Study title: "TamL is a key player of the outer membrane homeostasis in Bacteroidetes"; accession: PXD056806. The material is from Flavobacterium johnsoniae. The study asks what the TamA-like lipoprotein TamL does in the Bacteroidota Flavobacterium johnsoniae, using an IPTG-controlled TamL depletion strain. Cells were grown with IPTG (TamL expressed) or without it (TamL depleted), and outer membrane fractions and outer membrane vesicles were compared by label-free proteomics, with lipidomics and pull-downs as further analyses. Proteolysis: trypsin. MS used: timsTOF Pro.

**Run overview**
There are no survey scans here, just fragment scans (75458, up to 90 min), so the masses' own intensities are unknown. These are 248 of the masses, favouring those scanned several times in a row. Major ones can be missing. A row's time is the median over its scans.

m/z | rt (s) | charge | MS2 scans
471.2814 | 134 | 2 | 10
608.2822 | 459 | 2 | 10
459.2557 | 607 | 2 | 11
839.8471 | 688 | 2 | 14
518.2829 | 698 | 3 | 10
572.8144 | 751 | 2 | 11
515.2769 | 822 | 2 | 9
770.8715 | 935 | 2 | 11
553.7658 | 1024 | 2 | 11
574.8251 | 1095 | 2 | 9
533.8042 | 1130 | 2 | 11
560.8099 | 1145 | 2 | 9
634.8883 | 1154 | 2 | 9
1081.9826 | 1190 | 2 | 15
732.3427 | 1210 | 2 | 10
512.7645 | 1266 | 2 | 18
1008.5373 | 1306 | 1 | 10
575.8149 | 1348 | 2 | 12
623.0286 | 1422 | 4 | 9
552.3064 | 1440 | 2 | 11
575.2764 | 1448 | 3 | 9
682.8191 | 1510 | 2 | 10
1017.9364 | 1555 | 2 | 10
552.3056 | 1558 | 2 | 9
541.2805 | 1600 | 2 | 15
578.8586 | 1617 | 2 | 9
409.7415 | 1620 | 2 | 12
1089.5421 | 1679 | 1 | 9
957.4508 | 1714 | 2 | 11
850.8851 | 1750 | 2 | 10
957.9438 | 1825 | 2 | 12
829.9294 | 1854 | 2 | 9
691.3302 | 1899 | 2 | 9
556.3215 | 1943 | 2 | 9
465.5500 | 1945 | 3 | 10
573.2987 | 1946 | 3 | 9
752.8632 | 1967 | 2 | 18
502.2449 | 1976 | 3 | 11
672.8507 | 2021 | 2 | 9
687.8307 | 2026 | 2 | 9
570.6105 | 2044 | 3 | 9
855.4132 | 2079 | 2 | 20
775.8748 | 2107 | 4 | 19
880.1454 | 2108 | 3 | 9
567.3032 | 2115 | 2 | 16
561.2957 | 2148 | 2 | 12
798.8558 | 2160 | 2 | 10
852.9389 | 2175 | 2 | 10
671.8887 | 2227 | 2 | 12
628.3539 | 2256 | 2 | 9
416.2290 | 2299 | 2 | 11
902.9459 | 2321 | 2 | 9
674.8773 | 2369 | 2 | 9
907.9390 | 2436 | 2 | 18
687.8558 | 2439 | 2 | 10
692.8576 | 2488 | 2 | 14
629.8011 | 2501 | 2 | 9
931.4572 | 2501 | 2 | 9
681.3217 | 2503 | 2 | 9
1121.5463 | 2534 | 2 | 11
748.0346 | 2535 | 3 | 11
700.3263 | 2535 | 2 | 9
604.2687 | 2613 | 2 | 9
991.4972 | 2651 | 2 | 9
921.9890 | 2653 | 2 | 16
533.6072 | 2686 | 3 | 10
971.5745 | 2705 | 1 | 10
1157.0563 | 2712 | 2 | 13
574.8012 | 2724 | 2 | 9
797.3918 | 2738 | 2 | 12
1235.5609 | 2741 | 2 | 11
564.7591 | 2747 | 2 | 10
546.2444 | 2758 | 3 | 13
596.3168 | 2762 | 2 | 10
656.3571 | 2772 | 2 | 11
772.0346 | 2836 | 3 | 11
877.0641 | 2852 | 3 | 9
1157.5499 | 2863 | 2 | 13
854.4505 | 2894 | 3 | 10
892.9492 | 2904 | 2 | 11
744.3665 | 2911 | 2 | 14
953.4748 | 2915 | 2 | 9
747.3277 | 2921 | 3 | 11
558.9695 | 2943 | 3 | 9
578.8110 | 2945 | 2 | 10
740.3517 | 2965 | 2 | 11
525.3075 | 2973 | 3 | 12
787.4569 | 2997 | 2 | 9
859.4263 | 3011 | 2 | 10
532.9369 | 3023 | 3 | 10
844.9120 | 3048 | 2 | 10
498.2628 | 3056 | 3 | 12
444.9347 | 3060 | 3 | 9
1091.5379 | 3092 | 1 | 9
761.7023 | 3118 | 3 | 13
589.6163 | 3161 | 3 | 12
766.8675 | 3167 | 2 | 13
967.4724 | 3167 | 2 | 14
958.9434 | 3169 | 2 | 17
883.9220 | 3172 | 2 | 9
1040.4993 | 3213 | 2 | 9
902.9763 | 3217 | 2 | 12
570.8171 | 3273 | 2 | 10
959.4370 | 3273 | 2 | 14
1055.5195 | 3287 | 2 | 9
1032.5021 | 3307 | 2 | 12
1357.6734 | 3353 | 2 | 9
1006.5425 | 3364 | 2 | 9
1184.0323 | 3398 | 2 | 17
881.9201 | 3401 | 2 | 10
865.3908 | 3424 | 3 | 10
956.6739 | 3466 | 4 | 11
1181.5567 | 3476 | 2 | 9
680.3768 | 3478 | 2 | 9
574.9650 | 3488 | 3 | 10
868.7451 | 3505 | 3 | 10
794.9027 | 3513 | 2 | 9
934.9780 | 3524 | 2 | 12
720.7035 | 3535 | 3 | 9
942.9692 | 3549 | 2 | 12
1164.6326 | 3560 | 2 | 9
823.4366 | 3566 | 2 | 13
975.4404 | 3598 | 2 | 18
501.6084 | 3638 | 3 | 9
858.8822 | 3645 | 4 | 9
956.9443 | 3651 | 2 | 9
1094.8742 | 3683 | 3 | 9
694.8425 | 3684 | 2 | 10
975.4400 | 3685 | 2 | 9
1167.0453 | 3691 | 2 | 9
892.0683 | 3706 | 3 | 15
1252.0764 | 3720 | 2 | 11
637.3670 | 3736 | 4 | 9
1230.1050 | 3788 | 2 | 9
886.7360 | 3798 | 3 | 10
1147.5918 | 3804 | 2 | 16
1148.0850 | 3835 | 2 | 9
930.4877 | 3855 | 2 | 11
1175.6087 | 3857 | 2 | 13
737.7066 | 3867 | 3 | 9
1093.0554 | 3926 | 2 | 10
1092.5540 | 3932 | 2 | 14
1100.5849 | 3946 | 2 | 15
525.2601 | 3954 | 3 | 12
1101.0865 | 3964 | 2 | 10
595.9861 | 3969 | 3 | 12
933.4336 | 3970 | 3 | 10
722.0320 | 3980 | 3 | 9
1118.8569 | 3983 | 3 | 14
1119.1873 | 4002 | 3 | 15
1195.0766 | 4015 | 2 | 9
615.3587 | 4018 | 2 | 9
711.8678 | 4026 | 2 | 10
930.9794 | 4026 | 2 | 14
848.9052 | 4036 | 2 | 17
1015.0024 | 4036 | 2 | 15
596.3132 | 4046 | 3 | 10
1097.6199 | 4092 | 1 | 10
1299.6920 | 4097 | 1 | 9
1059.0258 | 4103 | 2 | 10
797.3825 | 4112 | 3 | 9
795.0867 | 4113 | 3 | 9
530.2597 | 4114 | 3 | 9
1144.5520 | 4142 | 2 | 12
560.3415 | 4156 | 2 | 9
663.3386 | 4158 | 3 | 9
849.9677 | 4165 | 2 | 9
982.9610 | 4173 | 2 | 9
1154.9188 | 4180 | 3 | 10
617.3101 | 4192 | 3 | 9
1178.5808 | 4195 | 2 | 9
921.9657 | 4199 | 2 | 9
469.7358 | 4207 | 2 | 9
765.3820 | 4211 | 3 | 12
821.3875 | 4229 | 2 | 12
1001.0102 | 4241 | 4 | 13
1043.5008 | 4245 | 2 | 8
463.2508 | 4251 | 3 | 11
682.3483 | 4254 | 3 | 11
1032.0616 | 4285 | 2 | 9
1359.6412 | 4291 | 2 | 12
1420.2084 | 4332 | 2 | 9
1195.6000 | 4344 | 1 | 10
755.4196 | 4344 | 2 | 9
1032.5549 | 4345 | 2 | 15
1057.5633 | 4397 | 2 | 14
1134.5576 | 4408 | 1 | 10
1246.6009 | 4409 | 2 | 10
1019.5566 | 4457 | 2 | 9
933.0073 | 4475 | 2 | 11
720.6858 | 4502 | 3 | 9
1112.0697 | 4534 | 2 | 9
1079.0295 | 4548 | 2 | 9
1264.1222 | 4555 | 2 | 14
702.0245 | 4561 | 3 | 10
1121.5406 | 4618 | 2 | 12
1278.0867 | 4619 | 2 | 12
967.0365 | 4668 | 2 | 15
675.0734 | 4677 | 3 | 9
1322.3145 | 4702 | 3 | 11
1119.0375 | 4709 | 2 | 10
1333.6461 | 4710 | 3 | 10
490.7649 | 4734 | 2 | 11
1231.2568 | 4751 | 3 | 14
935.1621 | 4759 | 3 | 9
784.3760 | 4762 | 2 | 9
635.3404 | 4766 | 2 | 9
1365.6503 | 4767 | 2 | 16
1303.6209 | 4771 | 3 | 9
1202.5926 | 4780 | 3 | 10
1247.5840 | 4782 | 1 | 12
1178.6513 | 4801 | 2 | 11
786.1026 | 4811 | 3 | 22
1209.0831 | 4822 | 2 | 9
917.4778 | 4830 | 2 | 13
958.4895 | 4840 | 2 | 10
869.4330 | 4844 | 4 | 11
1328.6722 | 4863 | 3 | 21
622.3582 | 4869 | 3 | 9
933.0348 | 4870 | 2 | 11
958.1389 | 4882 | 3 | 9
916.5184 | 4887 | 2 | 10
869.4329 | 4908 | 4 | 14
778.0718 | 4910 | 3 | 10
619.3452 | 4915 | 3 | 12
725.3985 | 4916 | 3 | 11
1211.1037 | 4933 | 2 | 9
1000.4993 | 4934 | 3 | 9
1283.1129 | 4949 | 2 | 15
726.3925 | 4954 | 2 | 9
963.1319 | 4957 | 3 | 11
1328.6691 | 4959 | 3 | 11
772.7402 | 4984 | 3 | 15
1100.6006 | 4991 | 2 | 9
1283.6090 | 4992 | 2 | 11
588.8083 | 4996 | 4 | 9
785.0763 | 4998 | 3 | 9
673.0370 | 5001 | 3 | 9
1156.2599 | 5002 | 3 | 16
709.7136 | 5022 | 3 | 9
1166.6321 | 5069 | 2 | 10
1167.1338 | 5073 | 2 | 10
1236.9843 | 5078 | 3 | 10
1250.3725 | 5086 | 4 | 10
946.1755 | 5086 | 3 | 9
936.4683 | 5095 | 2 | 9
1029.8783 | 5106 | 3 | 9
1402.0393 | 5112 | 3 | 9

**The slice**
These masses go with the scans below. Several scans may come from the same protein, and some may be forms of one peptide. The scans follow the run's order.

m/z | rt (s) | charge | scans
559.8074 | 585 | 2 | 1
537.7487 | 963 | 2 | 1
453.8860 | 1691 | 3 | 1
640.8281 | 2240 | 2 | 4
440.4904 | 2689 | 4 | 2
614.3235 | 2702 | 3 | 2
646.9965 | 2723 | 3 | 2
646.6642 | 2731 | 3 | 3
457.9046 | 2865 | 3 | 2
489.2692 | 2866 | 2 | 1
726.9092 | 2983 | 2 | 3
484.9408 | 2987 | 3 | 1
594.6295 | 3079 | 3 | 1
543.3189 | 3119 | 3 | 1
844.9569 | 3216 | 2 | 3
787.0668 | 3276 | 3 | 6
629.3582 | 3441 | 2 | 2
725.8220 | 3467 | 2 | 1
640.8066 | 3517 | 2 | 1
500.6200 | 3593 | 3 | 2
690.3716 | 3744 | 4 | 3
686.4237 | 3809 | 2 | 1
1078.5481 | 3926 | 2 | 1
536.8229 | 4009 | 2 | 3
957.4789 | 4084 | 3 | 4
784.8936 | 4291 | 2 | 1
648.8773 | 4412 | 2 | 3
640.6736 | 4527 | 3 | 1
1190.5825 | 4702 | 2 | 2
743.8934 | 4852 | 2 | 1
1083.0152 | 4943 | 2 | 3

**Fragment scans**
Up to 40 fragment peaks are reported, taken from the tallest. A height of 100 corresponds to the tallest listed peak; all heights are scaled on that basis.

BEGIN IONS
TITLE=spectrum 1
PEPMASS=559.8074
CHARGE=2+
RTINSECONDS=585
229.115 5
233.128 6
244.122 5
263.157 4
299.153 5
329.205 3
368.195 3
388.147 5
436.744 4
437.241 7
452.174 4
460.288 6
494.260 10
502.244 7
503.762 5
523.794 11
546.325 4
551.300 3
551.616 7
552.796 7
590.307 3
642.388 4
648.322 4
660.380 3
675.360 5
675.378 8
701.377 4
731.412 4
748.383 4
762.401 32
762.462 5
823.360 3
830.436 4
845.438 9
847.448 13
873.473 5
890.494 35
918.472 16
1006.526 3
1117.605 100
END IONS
Peak assignments:
- 546.325: y5
- 675.360: y6 +E
- 762.401: y7 +S
- 890.494: y8 +K
- 229.115: b2 +ID
- 873.473: y8-NH3
- 436.744: y8-H2O²⁺
- 437.241: y8-NH3²⁺
- 494.260: y9-H2O²⁺
- 551.300: precursor-NH3²⁺
Peptide: IDKSETALNK
How sure: 90%
Protein: DUF3667 domain-containing protein (Fjoh_4660, A5FAV8)

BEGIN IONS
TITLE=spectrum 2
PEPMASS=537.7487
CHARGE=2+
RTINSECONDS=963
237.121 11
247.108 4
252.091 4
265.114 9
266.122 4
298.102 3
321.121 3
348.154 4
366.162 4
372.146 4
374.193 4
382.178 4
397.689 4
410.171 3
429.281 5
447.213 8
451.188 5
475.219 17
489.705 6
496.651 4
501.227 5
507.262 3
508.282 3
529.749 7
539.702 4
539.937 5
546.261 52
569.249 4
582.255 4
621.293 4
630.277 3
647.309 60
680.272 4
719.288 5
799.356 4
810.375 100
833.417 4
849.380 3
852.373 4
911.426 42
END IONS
Peak assignments:
- 810.375: y7
- 911.426: y8 +T
- 265.114: b2 +YT
- 447.213: y8-H2O²⁺
- 247.108: b2-H2O
- 237.121: a2
Peptide: YTVSDYNGR
How sure: 60%
Close rivals: anything else (40%)
Protein: TonB-dependent receptor (BKM63_07815, A0A1J7BVQ7), if the peptide is right

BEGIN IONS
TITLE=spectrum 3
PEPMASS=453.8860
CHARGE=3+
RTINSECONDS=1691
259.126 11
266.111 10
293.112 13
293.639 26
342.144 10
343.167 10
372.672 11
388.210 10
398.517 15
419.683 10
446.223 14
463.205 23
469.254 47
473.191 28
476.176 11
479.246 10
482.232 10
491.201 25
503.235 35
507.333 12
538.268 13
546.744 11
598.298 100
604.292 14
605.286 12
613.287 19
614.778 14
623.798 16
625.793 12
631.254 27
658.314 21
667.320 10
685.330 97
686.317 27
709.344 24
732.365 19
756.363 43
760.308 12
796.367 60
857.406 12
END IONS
Peak assignments:
- 469.254: y3 +FFR
- 598.298: y4 +E
- 685.330: y5 +S
- 343.167: y5²⁺
- 756.363: y6 +A
- 857.406: y7 +T
- 388.210: b3 +IHH
- 503.235: b4 +D
- 604.292: b5 +T
- 667.320: y5-H2O
- 546.744: y9-NH3²⁺
- 614.778: y10-H2O²⁺
- 293.639: b5-H2O²⁺
- 372.672: b7-H2O²⁺
- 491.201: HHDT internal
Peptide: IHHDTASEFFR
How sure: 99%
Protein: Methionine--tRNA ligase (metG, A5FLM7)

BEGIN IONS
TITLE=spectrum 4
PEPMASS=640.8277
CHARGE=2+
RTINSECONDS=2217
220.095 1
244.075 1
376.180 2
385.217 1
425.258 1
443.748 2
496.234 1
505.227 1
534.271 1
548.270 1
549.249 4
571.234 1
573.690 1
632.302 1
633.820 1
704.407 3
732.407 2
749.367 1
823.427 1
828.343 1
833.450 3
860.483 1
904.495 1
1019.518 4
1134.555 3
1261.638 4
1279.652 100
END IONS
Peak assignments:
- 549.249: y5
- 749.367: y7 +SI
- 385.217: b3 +RVE
- 732.407: b6 +FSI
- 833.450: b7 +T
- 904.495: b8 +A
- 1019.518: b9 +N(+0.98)
- 1134.555: b10 +D
- 443.748: b8-H2O²⁺
- 704.407: a6
- 632.302: precursor-NH3²⁺
Peptide: RVEFSITAN(+0.98)DK
How sure: 85%
Close rivals: anything else (15%)
Protein: OmpA/MotB domain protein (Fjoh_0258, A5FNC8)

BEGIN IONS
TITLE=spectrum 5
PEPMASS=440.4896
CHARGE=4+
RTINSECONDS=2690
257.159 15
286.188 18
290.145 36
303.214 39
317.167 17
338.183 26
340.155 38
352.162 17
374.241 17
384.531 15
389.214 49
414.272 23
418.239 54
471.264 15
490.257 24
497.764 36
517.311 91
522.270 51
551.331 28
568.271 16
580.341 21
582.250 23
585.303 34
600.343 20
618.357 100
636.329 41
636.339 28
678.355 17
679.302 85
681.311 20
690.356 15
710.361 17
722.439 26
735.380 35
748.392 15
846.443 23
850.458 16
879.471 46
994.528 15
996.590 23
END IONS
Peak assignments:
- 303.214: y2 +RK
- 418.239: y3 +D
- 517.311: y4 +V
- 618.357: y5 +T
- 879.471: y7 +NF
- 710.361: b6
- 994.528: b9 +AVN
- 497.764: b9²⁺
- 286.188: y2-NH3
- 600.343: y5-H2O
- 748.392: y6-NH3
- 585.303: y10-NH3²⁺
- 352.162: DVH internal
Peptide: MKVDVHAVNFTVDRK
How sure: 99%
Protein: Ribosomal subunit interface protein (BKM63_10800, A0A1J7BU74)

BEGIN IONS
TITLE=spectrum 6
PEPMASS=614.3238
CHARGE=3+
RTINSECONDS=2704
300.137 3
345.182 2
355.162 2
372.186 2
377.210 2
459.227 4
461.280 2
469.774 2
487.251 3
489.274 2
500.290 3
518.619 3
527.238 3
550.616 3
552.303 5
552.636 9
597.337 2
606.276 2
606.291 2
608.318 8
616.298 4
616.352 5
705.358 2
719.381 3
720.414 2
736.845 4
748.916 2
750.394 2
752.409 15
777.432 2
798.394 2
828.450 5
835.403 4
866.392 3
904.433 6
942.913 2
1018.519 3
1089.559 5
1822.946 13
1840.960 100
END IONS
Peak assignments:
- 606.291: y5
- 719.381: y6 +L
- 1018.519: y9 +LGE
- 1089.559: y10 +A
- 798.394: b13²⁺
- 608.318: precursor-H2O³⁺
Peptide: YRFREALGELM(+15.99)NVAR
How sure: 90%
Protein: Methionine--tRNA ligase (metG, A5FLM7)

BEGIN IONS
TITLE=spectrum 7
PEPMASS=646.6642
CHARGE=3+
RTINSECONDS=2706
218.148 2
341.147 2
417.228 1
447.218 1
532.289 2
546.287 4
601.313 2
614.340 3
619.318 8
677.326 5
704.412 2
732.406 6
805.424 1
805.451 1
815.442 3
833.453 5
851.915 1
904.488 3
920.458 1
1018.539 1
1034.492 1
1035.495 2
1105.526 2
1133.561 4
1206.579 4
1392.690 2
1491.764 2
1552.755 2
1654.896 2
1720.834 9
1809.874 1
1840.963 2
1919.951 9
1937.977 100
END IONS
Relative to scan 4, this peptide measures about 657.33 Da heavier. The peaks in common include scan 4's b6, b7 and b8. Moved by the same mass: that scan's y5 to 1206.579 (y11 here).
Peak assignments:
- 218.148: y2 +AK
- 447.218: y4 +ND
- 546.287: y5 +V
- 677.326: y6 +M
- 805.424: y7 +K
- 920.458: y8 +D
- 1034.492: y9 +N
- 1105.526: y10 +A
- 1206.579: y11 +T
- 532.289: b4
- 619.318: b5 +S
- 732.406: b6 +I
- 833.453: b7 +T
- 417.228: b7²⁺
- 904.488: b8 +A
- 1018.539: b9 +N
- 1133.561: b10 +D
- 1392.690: b12 +KM
- 1491.764: b13 +V
- 1720.834: b15 +ND
- 601.313: b5-H2O
- 815.442: b7-H2O
- 851.915: b15-H2O²⁺
- 704.412: a6
- 805.451: a7
- 1937.977: precursor
Peptide: RVEFSITANDKMVNDAK
How sure: 99%
Protein: OmpA/MotB domain protein (Fjoh_0258, A5FNC8)

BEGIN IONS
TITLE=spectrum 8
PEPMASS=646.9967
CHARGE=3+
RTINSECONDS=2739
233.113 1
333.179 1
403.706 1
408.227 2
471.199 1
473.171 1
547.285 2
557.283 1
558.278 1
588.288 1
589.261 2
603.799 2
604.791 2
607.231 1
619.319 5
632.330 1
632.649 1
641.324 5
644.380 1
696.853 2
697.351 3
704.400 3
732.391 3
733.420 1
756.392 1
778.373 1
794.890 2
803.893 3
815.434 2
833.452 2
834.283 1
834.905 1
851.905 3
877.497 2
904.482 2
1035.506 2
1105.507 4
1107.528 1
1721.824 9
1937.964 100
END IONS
Peak assignments:
- 333.179: y3 +DAK
- 603.799: y11²⁺
- 619.319: b5
- 732.391: b6 +I
- 833.452: b7 +T
- 904.482: b8 +A
- 696.853: b12²⁺
- 815.434: b7-H2O
- 408.227: b7-H2O²⁺
- 558.278: b10-H2O²⁺
- 794.890: b14-NH3²⁺
- 851.905: b15-H2O²⁺
- 1937.964: precursor
- 697.351: b12²⁺+i
Peptide: RVEFSITANDKMVNDAK at M+1
How sure: 50%
Close rivals: RVEFSITANDKMVN(+0.98)DAK (35%)
Protein: OmpA/MotB domain protein (Fjoh_0258, A5FNC8)

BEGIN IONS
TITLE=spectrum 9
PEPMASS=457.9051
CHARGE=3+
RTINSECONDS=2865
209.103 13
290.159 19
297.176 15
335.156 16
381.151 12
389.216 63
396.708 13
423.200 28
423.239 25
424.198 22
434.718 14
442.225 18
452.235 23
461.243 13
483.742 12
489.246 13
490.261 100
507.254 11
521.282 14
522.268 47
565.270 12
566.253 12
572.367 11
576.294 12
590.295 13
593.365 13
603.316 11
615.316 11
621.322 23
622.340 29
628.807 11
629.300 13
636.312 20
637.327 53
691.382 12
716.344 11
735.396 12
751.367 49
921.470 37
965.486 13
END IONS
Peak assignments:
- 389.216: y3 +VDR
- 490.261: y4 +T
- 637.327: y5 +F
- 751.367: y6 +N
- 921.470: y8 +AV
- 461.243: y8²⁺
- 522.268: b5
- 603.316: b6-H2O
- 965.486: b9-H2O
- 483.742: b9-NH3²⁺
- 590.295: b11-H2O²⁺
- 452.235: precursor-NH3³⁺
- 209.103: HA internal
- 423.200: DVHA internal
Peptide: VDVHAVNFTVDR
How sure: 99%
Protein: Ribosomal subunit interface protein (BKM63_10800, A0A1J7BU74)

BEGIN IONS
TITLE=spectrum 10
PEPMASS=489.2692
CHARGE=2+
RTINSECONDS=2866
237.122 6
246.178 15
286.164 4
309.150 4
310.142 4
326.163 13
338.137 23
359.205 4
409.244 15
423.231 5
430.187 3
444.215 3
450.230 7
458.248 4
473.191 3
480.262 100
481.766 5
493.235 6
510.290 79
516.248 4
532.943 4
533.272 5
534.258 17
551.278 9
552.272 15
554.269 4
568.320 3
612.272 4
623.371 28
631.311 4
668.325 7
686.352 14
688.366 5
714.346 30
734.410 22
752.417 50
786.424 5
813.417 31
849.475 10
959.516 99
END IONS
Peak assignments:
- 246.178: y2 +VK
- 409.244: y3 +Y
- 510.290: y4 +T
- 623.371: y5 +I
- 752.417: y6 +E
- 849.475: y7 +P
- 734.410: y6-H2O
- 338.137: b3-NH3
- 450.230: b4-H2O
- 551.278: b5-H2O
- 552.272: b5-NH3
- 714.346: b6-H2O
- 813.417: b7-H2O
- 480.262: precursor-H2O²⁺
Peptide: QPEITYVK
How sure: 99%
Protein: Outer membrane insertion C-terminal signal (SAMN05444388_101865, A0A1M5HI02)

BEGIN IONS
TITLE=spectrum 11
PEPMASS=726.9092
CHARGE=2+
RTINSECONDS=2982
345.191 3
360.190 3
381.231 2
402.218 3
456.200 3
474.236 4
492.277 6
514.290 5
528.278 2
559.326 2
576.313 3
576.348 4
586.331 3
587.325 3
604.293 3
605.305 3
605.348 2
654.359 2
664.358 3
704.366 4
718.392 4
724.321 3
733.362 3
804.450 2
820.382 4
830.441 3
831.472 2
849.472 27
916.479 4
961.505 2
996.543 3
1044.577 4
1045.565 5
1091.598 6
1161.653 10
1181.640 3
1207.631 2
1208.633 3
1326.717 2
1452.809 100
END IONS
Peak assignments:
- 849.472: y7
- 1161.653: y10 +ALQ
- 830.441: b7
- 1044.577: b9 +IT
- 1207.631: b10 +Y
- 492.277: y4-H2O
- 345.191: b3-H2O
- 586.331: b5-H2O
- 587.325: b5-NH3
- 718.392: precursor-NH3²⁺
- 1452.809: precursor
- 1208.633: b10+i
Peptide: KYALQPEITYVK
How sure: 90%
Protein: Outer membrane insertion C-terminal signal (SAMN05444388_101865, A0A1M5HI02)

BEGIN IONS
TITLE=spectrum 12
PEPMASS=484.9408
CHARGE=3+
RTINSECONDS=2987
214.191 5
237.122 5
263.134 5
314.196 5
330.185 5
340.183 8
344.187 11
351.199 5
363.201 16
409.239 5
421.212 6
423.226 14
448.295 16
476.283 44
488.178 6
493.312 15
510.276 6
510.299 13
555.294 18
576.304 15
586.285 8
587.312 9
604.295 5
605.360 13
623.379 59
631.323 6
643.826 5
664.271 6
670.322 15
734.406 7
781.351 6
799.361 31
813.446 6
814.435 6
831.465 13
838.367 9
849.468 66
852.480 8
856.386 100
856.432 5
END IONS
Relative to scan 10, the neutral mass is about 475.28 Da heavier. The peaks in common include scan 10's y3, y4, y5 and y7.
Peak assignments:
- 409.239: y3 +YVK
- 510.299: y4 +T
- 623.379: y5 +I
- 849.468: y7 +PE
- 363.201: b3 +KYA
- 476.283: b4 +L
- 351.199: b6²⁺ +QP
- 605.360: y5-H2O
- 734.406: y6-H2O
- 831.465: y7-H2O
- 587.312: b5-NH3
- 340.183: PEI internal
- 604.295: PEITY internal
Peptide: KYALQPEITYVK
How sure: 99%
Protein: Outer membrane insertion C-terminal signal (SAMN05444388_101865, A0A1M5HI02)

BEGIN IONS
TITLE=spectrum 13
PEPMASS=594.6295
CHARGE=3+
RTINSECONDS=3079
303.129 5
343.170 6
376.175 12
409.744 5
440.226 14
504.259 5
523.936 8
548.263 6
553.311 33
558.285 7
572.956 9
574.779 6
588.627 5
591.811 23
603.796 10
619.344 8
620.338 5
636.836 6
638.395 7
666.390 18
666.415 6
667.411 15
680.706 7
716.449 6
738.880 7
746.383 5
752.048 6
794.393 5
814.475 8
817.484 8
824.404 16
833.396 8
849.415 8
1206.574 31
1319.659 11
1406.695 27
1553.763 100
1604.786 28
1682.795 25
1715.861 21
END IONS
Peak assignments:
- 1206.574: y11
- 603.796: y11²⁺
- 1319.659: y12 +I
- 1406.695: y13 +S
- 1553.763: y14 +F
- 1682.795: y15 +E
- 833.396: y15-NH3²⁺
- 558.285: b5-H2O
- 588.627: precursor-H2O³⁺
Peptide: VEFSITANDKMVNDAK
How sure: 90%
Protein: OmpA/MotB domain protein (Fjoh_0258, A5FNC8)

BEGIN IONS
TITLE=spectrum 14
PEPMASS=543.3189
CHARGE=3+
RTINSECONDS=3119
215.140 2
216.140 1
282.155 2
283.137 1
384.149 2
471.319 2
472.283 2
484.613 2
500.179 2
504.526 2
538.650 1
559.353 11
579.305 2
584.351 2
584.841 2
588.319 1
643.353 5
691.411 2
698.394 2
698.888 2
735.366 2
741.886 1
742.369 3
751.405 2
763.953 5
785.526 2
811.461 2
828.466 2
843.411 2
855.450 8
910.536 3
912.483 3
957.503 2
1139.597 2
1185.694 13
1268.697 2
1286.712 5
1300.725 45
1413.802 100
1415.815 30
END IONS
Peak assignments:
- 559.353: y5
- 785.526: y7 +II
- 471.319: y8²⁺ +R
- 1185.694: y10 +ED
- 1300.725: y11 +D
- 1413.802: y12 +I
- 763.953: y13²⁺ +L
- 215.140: b2 +TL
- 843.411: b7
- 584.351: y10-H2O²⁺
- 584.841: y10-NH3²⁺
- 698.394: y12-H2O²⁺
- 698.888: y12-NH3²⁺
Peptide: TLIDEDRIILGNKK
How sure: 99%
Protein: Alanine--tRNA ligase (alaS, A5FIP9)

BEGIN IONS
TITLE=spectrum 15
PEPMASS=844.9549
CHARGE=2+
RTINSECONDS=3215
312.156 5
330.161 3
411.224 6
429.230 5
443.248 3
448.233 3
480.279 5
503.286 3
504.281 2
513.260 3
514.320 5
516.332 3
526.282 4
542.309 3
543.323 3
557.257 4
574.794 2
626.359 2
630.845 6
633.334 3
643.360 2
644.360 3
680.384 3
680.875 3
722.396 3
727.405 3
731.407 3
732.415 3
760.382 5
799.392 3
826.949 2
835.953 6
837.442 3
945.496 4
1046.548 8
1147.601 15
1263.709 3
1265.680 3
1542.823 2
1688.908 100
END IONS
Peak assignments:
- 633.334: y5
- 1046.548: y9
- 1147.601: y10 +T
- 630.845: y11²⁺ +L
- 429.230: b4
- 542.309: b5 +L
- 643.360: b6 +T
- 411.224: b4-H2O
- 514.320: a5
- 835.953: precursor-H2O²⁺
- 443.248: ITDL internal
Peptide: VITDLTNNKGAWTQK
How sure: 90%
Protein: Uncharacterized protein (SAMN05444388_11658, A0A1M7ACI3)

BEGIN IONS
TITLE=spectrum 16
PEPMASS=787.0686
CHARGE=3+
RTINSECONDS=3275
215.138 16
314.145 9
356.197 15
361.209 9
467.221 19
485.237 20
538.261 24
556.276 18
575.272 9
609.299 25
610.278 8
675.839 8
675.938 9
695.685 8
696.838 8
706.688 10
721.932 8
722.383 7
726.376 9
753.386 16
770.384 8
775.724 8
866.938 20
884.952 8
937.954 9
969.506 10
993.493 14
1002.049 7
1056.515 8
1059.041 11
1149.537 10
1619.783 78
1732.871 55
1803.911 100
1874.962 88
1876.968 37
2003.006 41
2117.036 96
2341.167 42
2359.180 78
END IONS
Peak assignments:
- 361.209: y3 +DVK
- 1149.537: y10
- 575.272: y10²⁺
- 1619.783: y15
- 1732.871: y16 +I
- 866.938: y16²⁺
- 1803.911: y17 +A
- 1874.962: y18 +A
- 2003.006: y19 +Q
- 2117.036: y20 +N
- 1059.041: y20²⁺
- 485.237: b4
- 556.276: b5 +A
- 993.493: y19-NH3²⁺
- 467.221: b4-H2O
- 538.261: b5-H2O
- 609.299: b6-H2O
- 610.278: b6-NH3
- 722.383: b7-H2O
- 215.138: a2
- 2359.180: precursor
- 314.145: NQA internal
Peptide: ELNQAAIDLGGKPEEAAQYDVK
How sure: 90%
Protein: Hypothetical lipoprotein (Fjoh_1407, A5FK33)

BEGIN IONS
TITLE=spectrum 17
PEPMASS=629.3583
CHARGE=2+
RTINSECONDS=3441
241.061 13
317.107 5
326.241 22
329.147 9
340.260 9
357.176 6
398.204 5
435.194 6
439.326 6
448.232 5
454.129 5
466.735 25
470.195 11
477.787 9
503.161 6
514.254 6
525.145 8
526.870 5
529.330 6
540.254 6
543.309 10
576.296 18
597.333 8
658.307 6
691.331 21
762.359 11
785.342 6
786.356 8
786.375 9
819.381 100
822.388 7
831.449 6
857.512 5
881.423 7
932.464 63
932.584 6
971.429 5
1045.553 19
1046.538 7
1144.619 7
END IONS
Peak assignments:
- 576.296: y5
- 762.359: y7 +AD
- 819.381: y8 +G
- 932.464: y9 +I
- 466.735: y9²⁺
- 1045.553: y10 +L
- 1144.619: y11 +V
- 326.241: b3 +LVL
- 439.326: b4 +I
- 317.107: DSN internal
- 357.176: IGAD internal
Peptide: LVLIGADSNDIK
How sure: 99%
Protein: Candidate alpha-glycosyltransferase Glycosyltransferase family 4 (Fjoh_0299, A5FN87)

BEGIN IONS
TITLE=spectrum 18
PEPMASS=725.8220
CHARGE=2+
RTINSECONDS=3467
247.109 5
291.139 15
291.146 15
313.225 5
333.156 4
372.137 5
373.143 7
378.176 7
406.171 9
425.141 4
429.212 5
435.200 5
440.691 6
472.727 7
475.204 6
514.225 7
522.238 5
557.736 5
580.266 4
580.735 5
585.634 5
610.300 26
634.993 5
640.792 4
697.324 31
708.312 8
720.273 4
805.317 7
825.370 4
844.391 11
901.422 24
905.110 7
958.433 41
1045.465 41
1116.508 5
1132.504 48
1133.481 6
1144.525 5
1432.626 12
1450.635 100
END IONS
Peak assignments:
- 610.300: y5
- 429.212: y4-H2O
- 958.433: y8-NH3
- 708.312: b6-H2O
- 1450.635: precursor
Peptide: MENTHIDYTGNR
How sure: 60%
Close rivals: anything else (40%)
Protein: TonB-dependent receptor (BKM63_07815, A0A1J7BVQ7), if the peptide is right

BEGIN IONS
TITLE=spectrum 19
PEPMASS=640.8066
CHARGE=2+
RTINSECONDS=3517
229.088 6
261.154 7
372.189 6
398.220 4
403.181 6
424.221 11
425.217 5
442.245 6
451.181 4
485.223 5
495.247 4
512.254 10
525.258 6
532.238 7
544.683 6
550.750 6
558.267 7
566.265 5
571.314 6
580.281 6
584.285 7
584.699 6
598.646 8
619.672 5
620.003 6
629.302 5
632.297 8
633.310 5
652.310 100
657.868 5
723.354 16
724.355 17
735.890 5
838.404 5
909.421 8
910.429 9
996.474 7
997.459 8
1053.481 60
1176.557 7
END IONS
Peak assignments:
- 261.154: y3 +GGK
- 424.221: y4 +Y
- 652.310: y6 +PM
- 723.354: y7 +A
- 909.421: y8 +W
- 996.474: y9 +S
- 1053.481: y10 +G
- 372.189: b4
- 558.267: b5 +W
- 629.302: b6 +A
- 632.297: precursor-NH3²⁺
- 910.429: y8+i
Peptide: NLGSWAPMYGGK
How sure: 99%
Protein: Hypothetical lipoprotein (Fjoh_1407, A5FK33)

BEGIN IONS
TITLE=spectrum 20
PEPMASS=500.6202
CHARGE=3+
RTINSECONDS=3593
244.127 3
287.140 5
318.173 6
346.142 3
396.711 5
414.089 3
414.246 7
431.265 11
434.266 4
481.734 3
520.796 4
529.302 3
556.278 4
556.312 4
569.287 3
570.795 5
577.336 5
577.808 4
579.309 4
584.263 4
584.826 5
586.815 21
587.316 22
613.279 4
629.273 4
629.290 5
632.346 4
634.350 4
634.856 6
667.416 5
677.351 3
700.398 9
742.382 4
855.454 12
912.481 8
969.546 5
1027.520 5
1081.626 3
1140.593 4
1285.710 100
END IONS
Peak assignments:
- 318.173: y3 +GNK
- 431.265: y4 +L
- 529.302: y9²⁺
- 586.815: y10²⁺ +D
- 1285.710: y11 +I
- 244.127: y2-NH3
- 520.796: y9-NH3²⁺
- 577.808: y10-H2O²⁺
- 634.350: y11-H2O²⁺
- 634.856: y11-NH3²⁺
- 587.316: y10²⁺+i
Peptide: TLIDEDRIILGNK
How sure: 90%
Protein: Alanine--tRNA ligase (alaS, A5FIP9)

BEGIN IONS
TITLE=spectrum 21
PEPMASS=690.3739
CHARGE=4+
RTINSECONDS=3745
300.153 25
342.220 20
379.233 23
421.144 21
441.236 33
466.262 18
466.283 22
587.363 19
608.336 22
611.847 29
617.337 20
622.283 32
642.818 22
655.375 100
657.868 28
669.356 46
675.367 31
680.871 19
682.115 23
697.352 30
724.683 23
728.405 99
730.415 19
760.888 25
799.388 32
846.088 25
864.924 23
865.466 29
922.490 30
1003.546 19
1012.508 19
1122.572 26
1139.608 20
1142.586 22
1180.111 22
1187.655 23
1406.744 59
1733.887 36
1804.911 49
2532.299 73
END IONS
Peak assignments:
- 728.405: y8
- 865.466: y9 +H
- 922.490: y10 +G
- 675.367: y15²⁺
- 1406.744: y16 +G
- 760.888: y17²⁺ +N
- 1733.887: y19 +NV
- 2532.299: y26
- 1139.608: b10
- 1122.572: b10-NH3
Peptide: ILNLDNDKVNVNGGAVSLGHPLGASGAR
How sure: 90%
Protein: acetyl-CoA C-acetyltransferase (Fjoh_4612, A5FB08)

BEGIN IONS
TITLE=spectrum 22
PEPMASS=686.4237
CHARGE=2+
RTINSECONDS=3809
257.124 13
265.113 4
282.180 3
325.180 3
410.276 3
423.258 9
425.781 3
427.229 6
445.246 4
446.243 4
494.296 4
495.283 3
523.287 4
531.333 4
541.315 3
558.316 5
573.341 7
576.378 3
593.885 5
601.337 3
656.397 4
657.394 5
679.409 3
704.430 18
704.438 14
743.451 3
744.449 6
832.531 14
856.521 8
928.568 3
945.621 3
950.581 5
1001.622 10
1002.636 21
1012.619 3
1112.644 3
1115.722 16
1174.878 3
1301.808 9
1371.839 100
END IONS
Peak assignments:
- 423.258: y3 +YIK
- 494.296: y4 +A
- 704.438: y6 +PL
- 832.531: y7 +K
- 945.621: y8 +L
- 1002.636: y9 +G
- 1115.722: y10 +L
- 593.885: y11²⁺ +A
- 257.124: b3 +ANA
- 427.229: b5 +LG
- 1112.644: b11
- 523.287: b6-NH3
- 1371.839: precursor
- 282.180: PLA internal
- 410.276: KPLA internal
- 445.246: PLAY internal
Peptide: ANALGLKPLAYIK
How sure: 99%
Protein: acetyl-CoA C-acetyltransferase (Fjoh_4612, A5FB08)

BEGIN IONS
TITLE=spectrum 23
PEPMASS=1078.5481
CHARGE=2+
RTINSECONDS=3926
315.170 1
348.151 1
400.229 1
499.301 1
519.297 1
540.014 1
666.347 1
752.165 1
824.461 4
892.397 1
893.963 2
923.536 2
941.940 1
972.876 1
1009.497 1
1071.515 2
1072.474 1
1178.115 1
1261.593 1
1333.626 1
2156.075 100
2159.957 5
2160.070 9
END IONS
Peak assignments:
- 400.229: y3 +PQR
- 499.301: y4 +V
- 824.461: y7 +PVE
- 923.536: y8 +V
- 2156.075: precursor
Peptide: AWDAGKFDNEVVPVEVPQR
How sure: 60%
Close rivals: anything else (40%)
Protein: acetyl-CoA C-acetyltransferase (Fjoh_4612, A5FB08), if the peptide is right

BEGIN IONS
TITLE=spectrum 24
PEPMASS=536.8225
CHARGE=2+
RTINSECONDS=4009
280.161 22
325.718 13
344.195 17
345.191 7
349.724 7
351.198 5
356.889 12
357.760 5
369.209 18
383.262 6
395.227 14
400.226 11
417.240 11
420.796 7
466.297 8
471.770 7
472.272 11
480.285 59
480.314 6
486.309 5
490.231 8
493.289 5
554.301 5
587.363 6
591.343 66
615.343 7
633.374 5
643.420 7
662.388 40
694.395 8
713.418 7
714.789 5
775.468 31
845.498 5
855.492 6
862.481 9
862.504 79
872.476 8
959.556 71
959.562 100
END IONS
Peak assignments:
- 395.227: y3 +FTK
- 591.343: y5 +PV
- 662.388: y6 +A
- 775.468: y7 +L
- 862.504: y8 +S
- 959.556: y9 +P
- 480.285: y9²⁺
- 471.770: y9-NH3²⁺
- 280.161: b3-H2O
- 344.195: PVF internal
Peptide: IPSLAPVFTK
How sure: 99%
Protein: acetyl-CoA C-acetyltransferase (Fjoh_4612, A5FB08)

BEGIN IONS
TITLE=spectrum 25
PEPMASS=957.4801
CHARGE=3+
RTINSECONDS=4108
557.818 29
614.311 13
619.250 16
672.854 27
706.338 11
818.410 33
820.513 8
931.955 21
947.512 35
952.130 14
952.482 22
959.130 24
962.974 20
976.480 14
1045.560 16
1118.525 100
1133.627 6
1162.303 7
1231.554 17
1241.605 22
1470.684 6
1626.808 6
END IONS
Peak assignments: -
Peptide: unidentified

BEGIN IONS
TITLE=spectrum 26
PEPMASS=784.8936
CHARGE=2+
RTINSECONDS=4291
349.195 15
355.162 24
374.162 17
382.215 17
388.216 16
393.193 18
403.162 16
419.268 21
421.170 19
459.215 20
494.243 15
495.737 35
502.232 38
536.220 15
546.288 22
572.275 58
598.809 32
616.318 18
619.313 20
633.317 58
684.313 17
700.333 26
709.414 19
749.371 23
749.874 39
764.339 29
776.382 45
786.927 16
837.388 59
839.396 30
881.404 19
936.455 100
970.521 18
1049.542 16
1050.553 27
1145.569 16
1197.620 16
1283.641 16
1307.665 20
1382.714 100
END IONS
Peak assignments:
- 572.275: y4
- 700.333: y5 +Q
- 837.388: y6 +H
- 936.455: y7 +V
- 1049.542: y8 +L
- 598.809: y9²⁺ +F
- 1283.641: y10 +S
- 1382.714: y11 +V
- 749.371: y12²⁺ +D
- 633.317: b6
- 355.162: b4-H2O
- 502.232: b5-H2O
- 776.382: precursor-NH3²⁺
- 749.874: y12²⁺+i
Peptide: ADVSFLVHQFYDK
How sure: 99%
Protein: Hemoglobin (SAMN05444388_101350, A0A1M5GC71) (or a close relative)

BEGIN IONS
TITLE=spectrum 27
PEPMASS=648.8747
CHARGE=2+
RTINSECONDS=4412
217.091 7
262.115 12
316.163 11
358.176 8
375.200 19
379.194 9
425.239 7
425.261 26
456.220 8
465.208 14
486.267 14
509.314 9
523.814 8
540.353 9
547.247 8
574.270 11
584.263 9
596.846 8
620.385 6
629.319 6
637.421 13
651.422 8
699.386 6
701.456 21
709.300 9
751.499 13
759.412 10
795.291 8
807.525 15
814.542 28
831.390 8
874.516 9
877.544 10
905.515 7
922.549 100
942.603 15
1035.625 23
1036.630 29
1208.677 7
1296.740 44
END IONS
Peak assignments:
- 425.261: y3 +HLR
- 637.421: y5 +VI
- 807.525: y7 +GL
- 922.549: y8 +N(+0.98)
- 1035.625: y9 +L
- 262.115: b2 +NF
- 375.200: b3 +L
- 547.247: b5 +N(+0.98)G
- 759.412: b7 +LV
- 620.385: y5-NH3
- 905.515: y8-NH3
- 358.176: b3-NH3
- 1296.740: precursor
- 1036.630: y9+i
Peptide: NFLN(+0.98)GLVIHLR
How sure: 99%
Protein: Uncharacterized protein (Fjoh_2166, A5FHW7)

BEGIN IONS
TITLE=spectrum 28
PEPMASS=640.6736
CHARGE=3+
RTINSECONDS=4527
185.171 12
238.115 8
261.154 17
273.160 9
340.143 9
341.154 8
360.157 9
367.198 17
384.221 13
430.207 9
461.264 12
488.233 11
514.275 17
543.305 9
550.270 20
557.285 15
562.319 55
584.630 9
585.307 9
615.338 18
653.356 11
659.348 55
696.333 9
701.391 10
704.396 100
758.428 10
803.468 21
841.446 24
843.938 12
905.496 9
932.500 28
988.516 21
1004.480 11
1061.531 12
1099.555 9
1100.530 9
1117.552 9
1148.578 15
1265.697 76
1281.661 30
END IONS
Peak assignments:
- 261.154: y2 +NK
- 461.264: y4 +TV
- 562.319: y5 +T
- 704.396: y7 +AA
- 803.468: y8 +V
- 932.500: y9 +E
- 1061.531: y10 +E
- 1148.578: y11 +S
- 384.221: b4
- 659.348: b7 +FAG
- 988.516: b10 +LSE
- 1117.552: b11 +E
- 615.338: y6-H2O
- 367.198: b4-NH3
- 514.275: b5-NH3
- 585.307: b6-NH3
- 841.446: b9-H2O
- 1099.555: b11-H2O
- 1100.530: b11-NH3
Peptide: QAALFAGLSEEVAATTVNK
How sure: 99%
Protein: acetyl-CoA C-acetyltransferase (Fjoh_4612, A5FB08)

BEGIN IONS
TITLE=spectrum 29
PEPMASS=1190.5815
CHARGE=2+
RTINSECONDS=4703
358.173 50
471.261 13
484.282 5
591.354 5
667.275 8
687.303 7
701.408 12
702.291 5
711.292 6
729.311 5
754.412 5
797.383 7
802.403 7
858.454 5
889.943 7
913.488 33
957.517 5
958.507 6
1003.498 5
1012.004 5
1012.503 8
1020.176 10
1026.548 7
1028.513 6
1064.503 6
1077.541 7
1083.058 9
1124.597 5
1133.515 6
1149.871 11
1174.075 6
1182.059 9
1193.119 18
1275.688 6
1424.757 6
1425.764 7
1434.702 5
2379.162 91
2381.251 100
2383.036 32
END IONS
Peak assignments:
- 358.173: y3 +PNQ
- 471.261: y4 +I
- 591.354: b5
- 754.412: b6 +Y
- 889.943: b15²⁺
- 1012.004: b17²⁺ +MI
- 1003.498: b17-NH3²⁺
- 1182.059: precursor-NH3²⁺
- 1012.503: b17²⁺+i
Peptide: SKYVIYFNDLDGSYLMIPNQ
How sure: 90%
Protein: Hypothetical lipoprotein (Fjoh_1407, A5FK33)

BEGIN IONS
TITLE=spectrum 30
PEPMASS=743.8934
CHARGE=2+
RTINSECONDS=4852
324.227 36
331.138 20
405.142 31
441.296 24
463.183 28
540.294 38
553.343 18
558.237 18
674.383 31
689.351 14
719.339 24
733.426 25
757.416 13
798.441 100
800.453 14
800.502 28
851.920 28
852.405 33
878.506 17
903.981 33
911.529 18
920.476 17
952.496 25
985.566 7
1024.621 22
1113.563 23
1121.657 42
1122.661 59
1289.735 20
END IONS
Peak assignments:
- 798.441: y6
- 911.529: y7 +I
- 1024.621: y8 +L
- 1121.657: y9 +P
- 463.183: b4
- 689.351: b6 +LI
- 852.405: b7 +Y
- 324.227: PLI internal
- 733.426: PLIYVF internal
- 1122.661: y9+i
Peptide: SDYPLIYVFEIK
How sure: 90%
Protein: GIY-YIG domain-containing protein (Fjoh_2998, A5FFK7)

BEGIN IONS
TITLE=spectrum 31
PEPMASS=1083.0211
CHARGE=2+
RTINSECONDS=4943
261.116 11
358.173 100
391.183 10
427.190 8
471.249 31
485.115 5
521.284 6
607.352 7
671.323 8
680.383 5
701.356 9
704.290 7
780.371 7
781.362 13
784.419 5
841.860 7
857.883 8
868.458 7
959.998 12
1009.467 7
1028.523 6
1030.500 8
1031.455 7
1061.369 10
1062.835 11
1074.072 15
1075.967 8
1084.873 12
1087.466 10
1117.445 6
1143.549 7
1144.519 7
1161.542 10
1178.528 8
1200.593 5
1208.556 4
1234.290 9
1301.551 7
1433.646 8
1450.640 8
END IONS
Peak assignments:
- 261.116: y2 +NQ
- 358.173: y3 +P
- 471.249: y4 +I
- 1028.523: b8
- 1143.549: b9 +D
- 1450.640: b12 +GSY
- 521.284: b4-H2O
- 1433.646: b12-NH3
Peptide: YVIYFNDLDGSYLMIPNQ
How sure: 90%
Protein: Hypothetical lipoprotein (Fjoh_1407, A5FK33)

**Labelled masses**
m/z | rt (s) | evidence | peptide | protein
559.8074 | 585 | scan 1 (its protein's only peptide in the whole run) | IDKSETALNK | DUF3667 domain-containing protein (A5FAV8) (rests on one peptide)
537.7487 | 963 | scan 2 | YTVSDYNGR (uncertain) | TonB-dependent receptor (A0A1J7BVQ7), if the peptide is right
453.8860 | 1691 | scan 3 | IHHDTASEFFR | metG
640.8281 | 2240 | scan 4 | RVEFSITAN(+0.98)DK | OmpA/MotB domain protein (A5FNC8)
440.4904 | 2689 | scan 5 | MKVDVHAVNFTVDRK | Ribosomal subunit interface protein (A0A1J7BU74)
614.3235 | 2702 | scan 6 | YRFREALGELM(+15.99)NVAR | metG
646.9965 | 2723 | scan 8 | RVEFSITANDKMVNDAK at M+1 (uncertain) | OmpA/MotB domain protein (A5FNC8)
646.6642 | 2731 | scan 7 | RVEFSITANDKMVNDAK | OmpA/MotB domain protein (A5FNC8)
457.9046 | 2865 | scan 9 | VDVHAVNFTVDR | Ribosomal subunit interface protein (A0A1J7BU74)
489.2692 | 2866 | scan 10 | QPEITYVK | Outer membrane insertion C-terminal signal (A0A1M5HI02)
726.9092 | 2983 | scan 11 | KYALQPEITYVK | Outer membrane insertion C-terminal signal (A0A1M5HI02)
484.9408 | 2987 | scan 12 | KYALQPEITYVK | Outer membrane insertion C-terminal signal (A0A1M5HI02)
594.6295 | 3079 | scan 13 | VEFSITANDKMVNDAK | OmpA/MotB domain protein (A5FNC8)
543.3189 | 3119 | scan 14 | TLIDEDRIILGNKK | alaS
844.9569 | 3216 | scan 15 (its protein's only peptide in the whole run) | VITDLTNNKGAWTQK | Uncharacterized protein (A0A1M7ACI3) (rests on one peptide)
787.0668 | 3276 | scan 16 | ELNQAAIDLGGKPEEAAQYDVK | Hypothetical lipoprotein (A5FK33)
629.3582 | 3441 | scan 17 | LVLIGADSNDIK | Candidate alpha-glycosyltransferase Glycosyltransferase family 4 (A5FN87)
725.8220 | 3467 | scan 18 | MENTHIDYTGNR (uncertain) | TonB-dependent receptor (A0A1J7BVQ7), if the peptide is right
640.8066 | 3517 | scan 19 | NLGSWAPMYGGK | Hypothetical lipoprotein (A5FK33)
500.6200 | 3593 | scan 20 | TLIDEDRIILGNK | alaS
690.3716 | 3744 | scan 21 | ILNLDNDKVNVNGGAVSLGHPLGASGAR | acetyl-CoA C-acetyltransferase (A5FB08)
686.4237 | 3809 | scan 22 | ANALGLKPLAYIK | acetyl-CoA C-acetyltransferase (A5FB08)
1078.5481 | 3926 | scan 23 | AWDAGKFDNEVVPVEVPQR (uncertain) | acetyl-CoA C-acetyltransferase (A5FB08), if the peptide is right
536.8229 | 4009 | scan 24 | IPSLAPVFTK | acetyl-CoA C-acetyltransferase (A5FB08)
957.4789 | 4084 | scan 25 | unknown | -
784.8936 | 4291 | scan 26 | ADVSFLVHQFYDK | Hemoglobin (A0A1M5GC71) (or a close relative)
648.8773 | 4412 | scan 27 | NFLN(+0.98)GLVIHLR | Uncharacterized protein (A5FHW7)
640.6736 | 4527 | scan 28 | QAALFAGLSEEVAATTVNK | acetyl-CoA C-acetyltransferase (A5FB08)
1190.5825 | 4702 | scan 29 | SKYVIYFNDLDGSYLMIPNQ | Hypothetical lipoprotein (A5FK33)
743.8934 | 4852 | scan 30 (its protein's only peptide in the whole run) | SDYPLIYVFEIK | GIY-YIG domain-containing protein (A5FFK7) (rests on one peptide)
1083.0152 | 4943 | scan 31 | YVIYFNDLDGSYLMIPNQ | Hypothetical lipoprotein (A5FK33)

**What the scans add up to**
- Scans 3 and 6: 2 peptides of Methionine--tRNA ligase (metG, A5FLM7). These scans cover residues 103-113 and 444-458 of its 711 residues.
- Scans 4, 7, 8 and 13: 3 peptides of OmpA/MotB domain protein (Fjoh_0258, A5FNC8). These scans cover residues 210-226 of its 231 residues.
- Scans 5 and 9: 2 peptides of Ribosomal subunit interface protein (BKM63_10800, A0A1J7BU74). These scans cover residues 1-15 of its 100 residues.
- Scans 10, 11 and 12: 2 peptides of Outer membrane insertion C-terminal signal (SAMN05444388_101865, A0A1M5HI02). These scans cover residues 62-73 of its 205 residues.
- Scans 14 and 20: 2 peptides of Alanine--tRNA ligase (alaS, A5FIP9). These scans cover residues 149-162 of its 879 residues.
- Scans 16, 19, 29 and 31: 4 peptides of Hypothetical lipoprotein (Fjoh_1407, A5FK33). These scans cover residues 109-130, 211-222 and 347-366 of its 366 residues.
- Scans 21, 22, 24 and 28: 4 peptides of acetyl-CoA C-acetyltransferase (Fjoh_4612, A5FB08). These scans cover residues 69-87, 228-237, 264-276 and 329-356 of its 392 residues. Scan 23 may belong here too.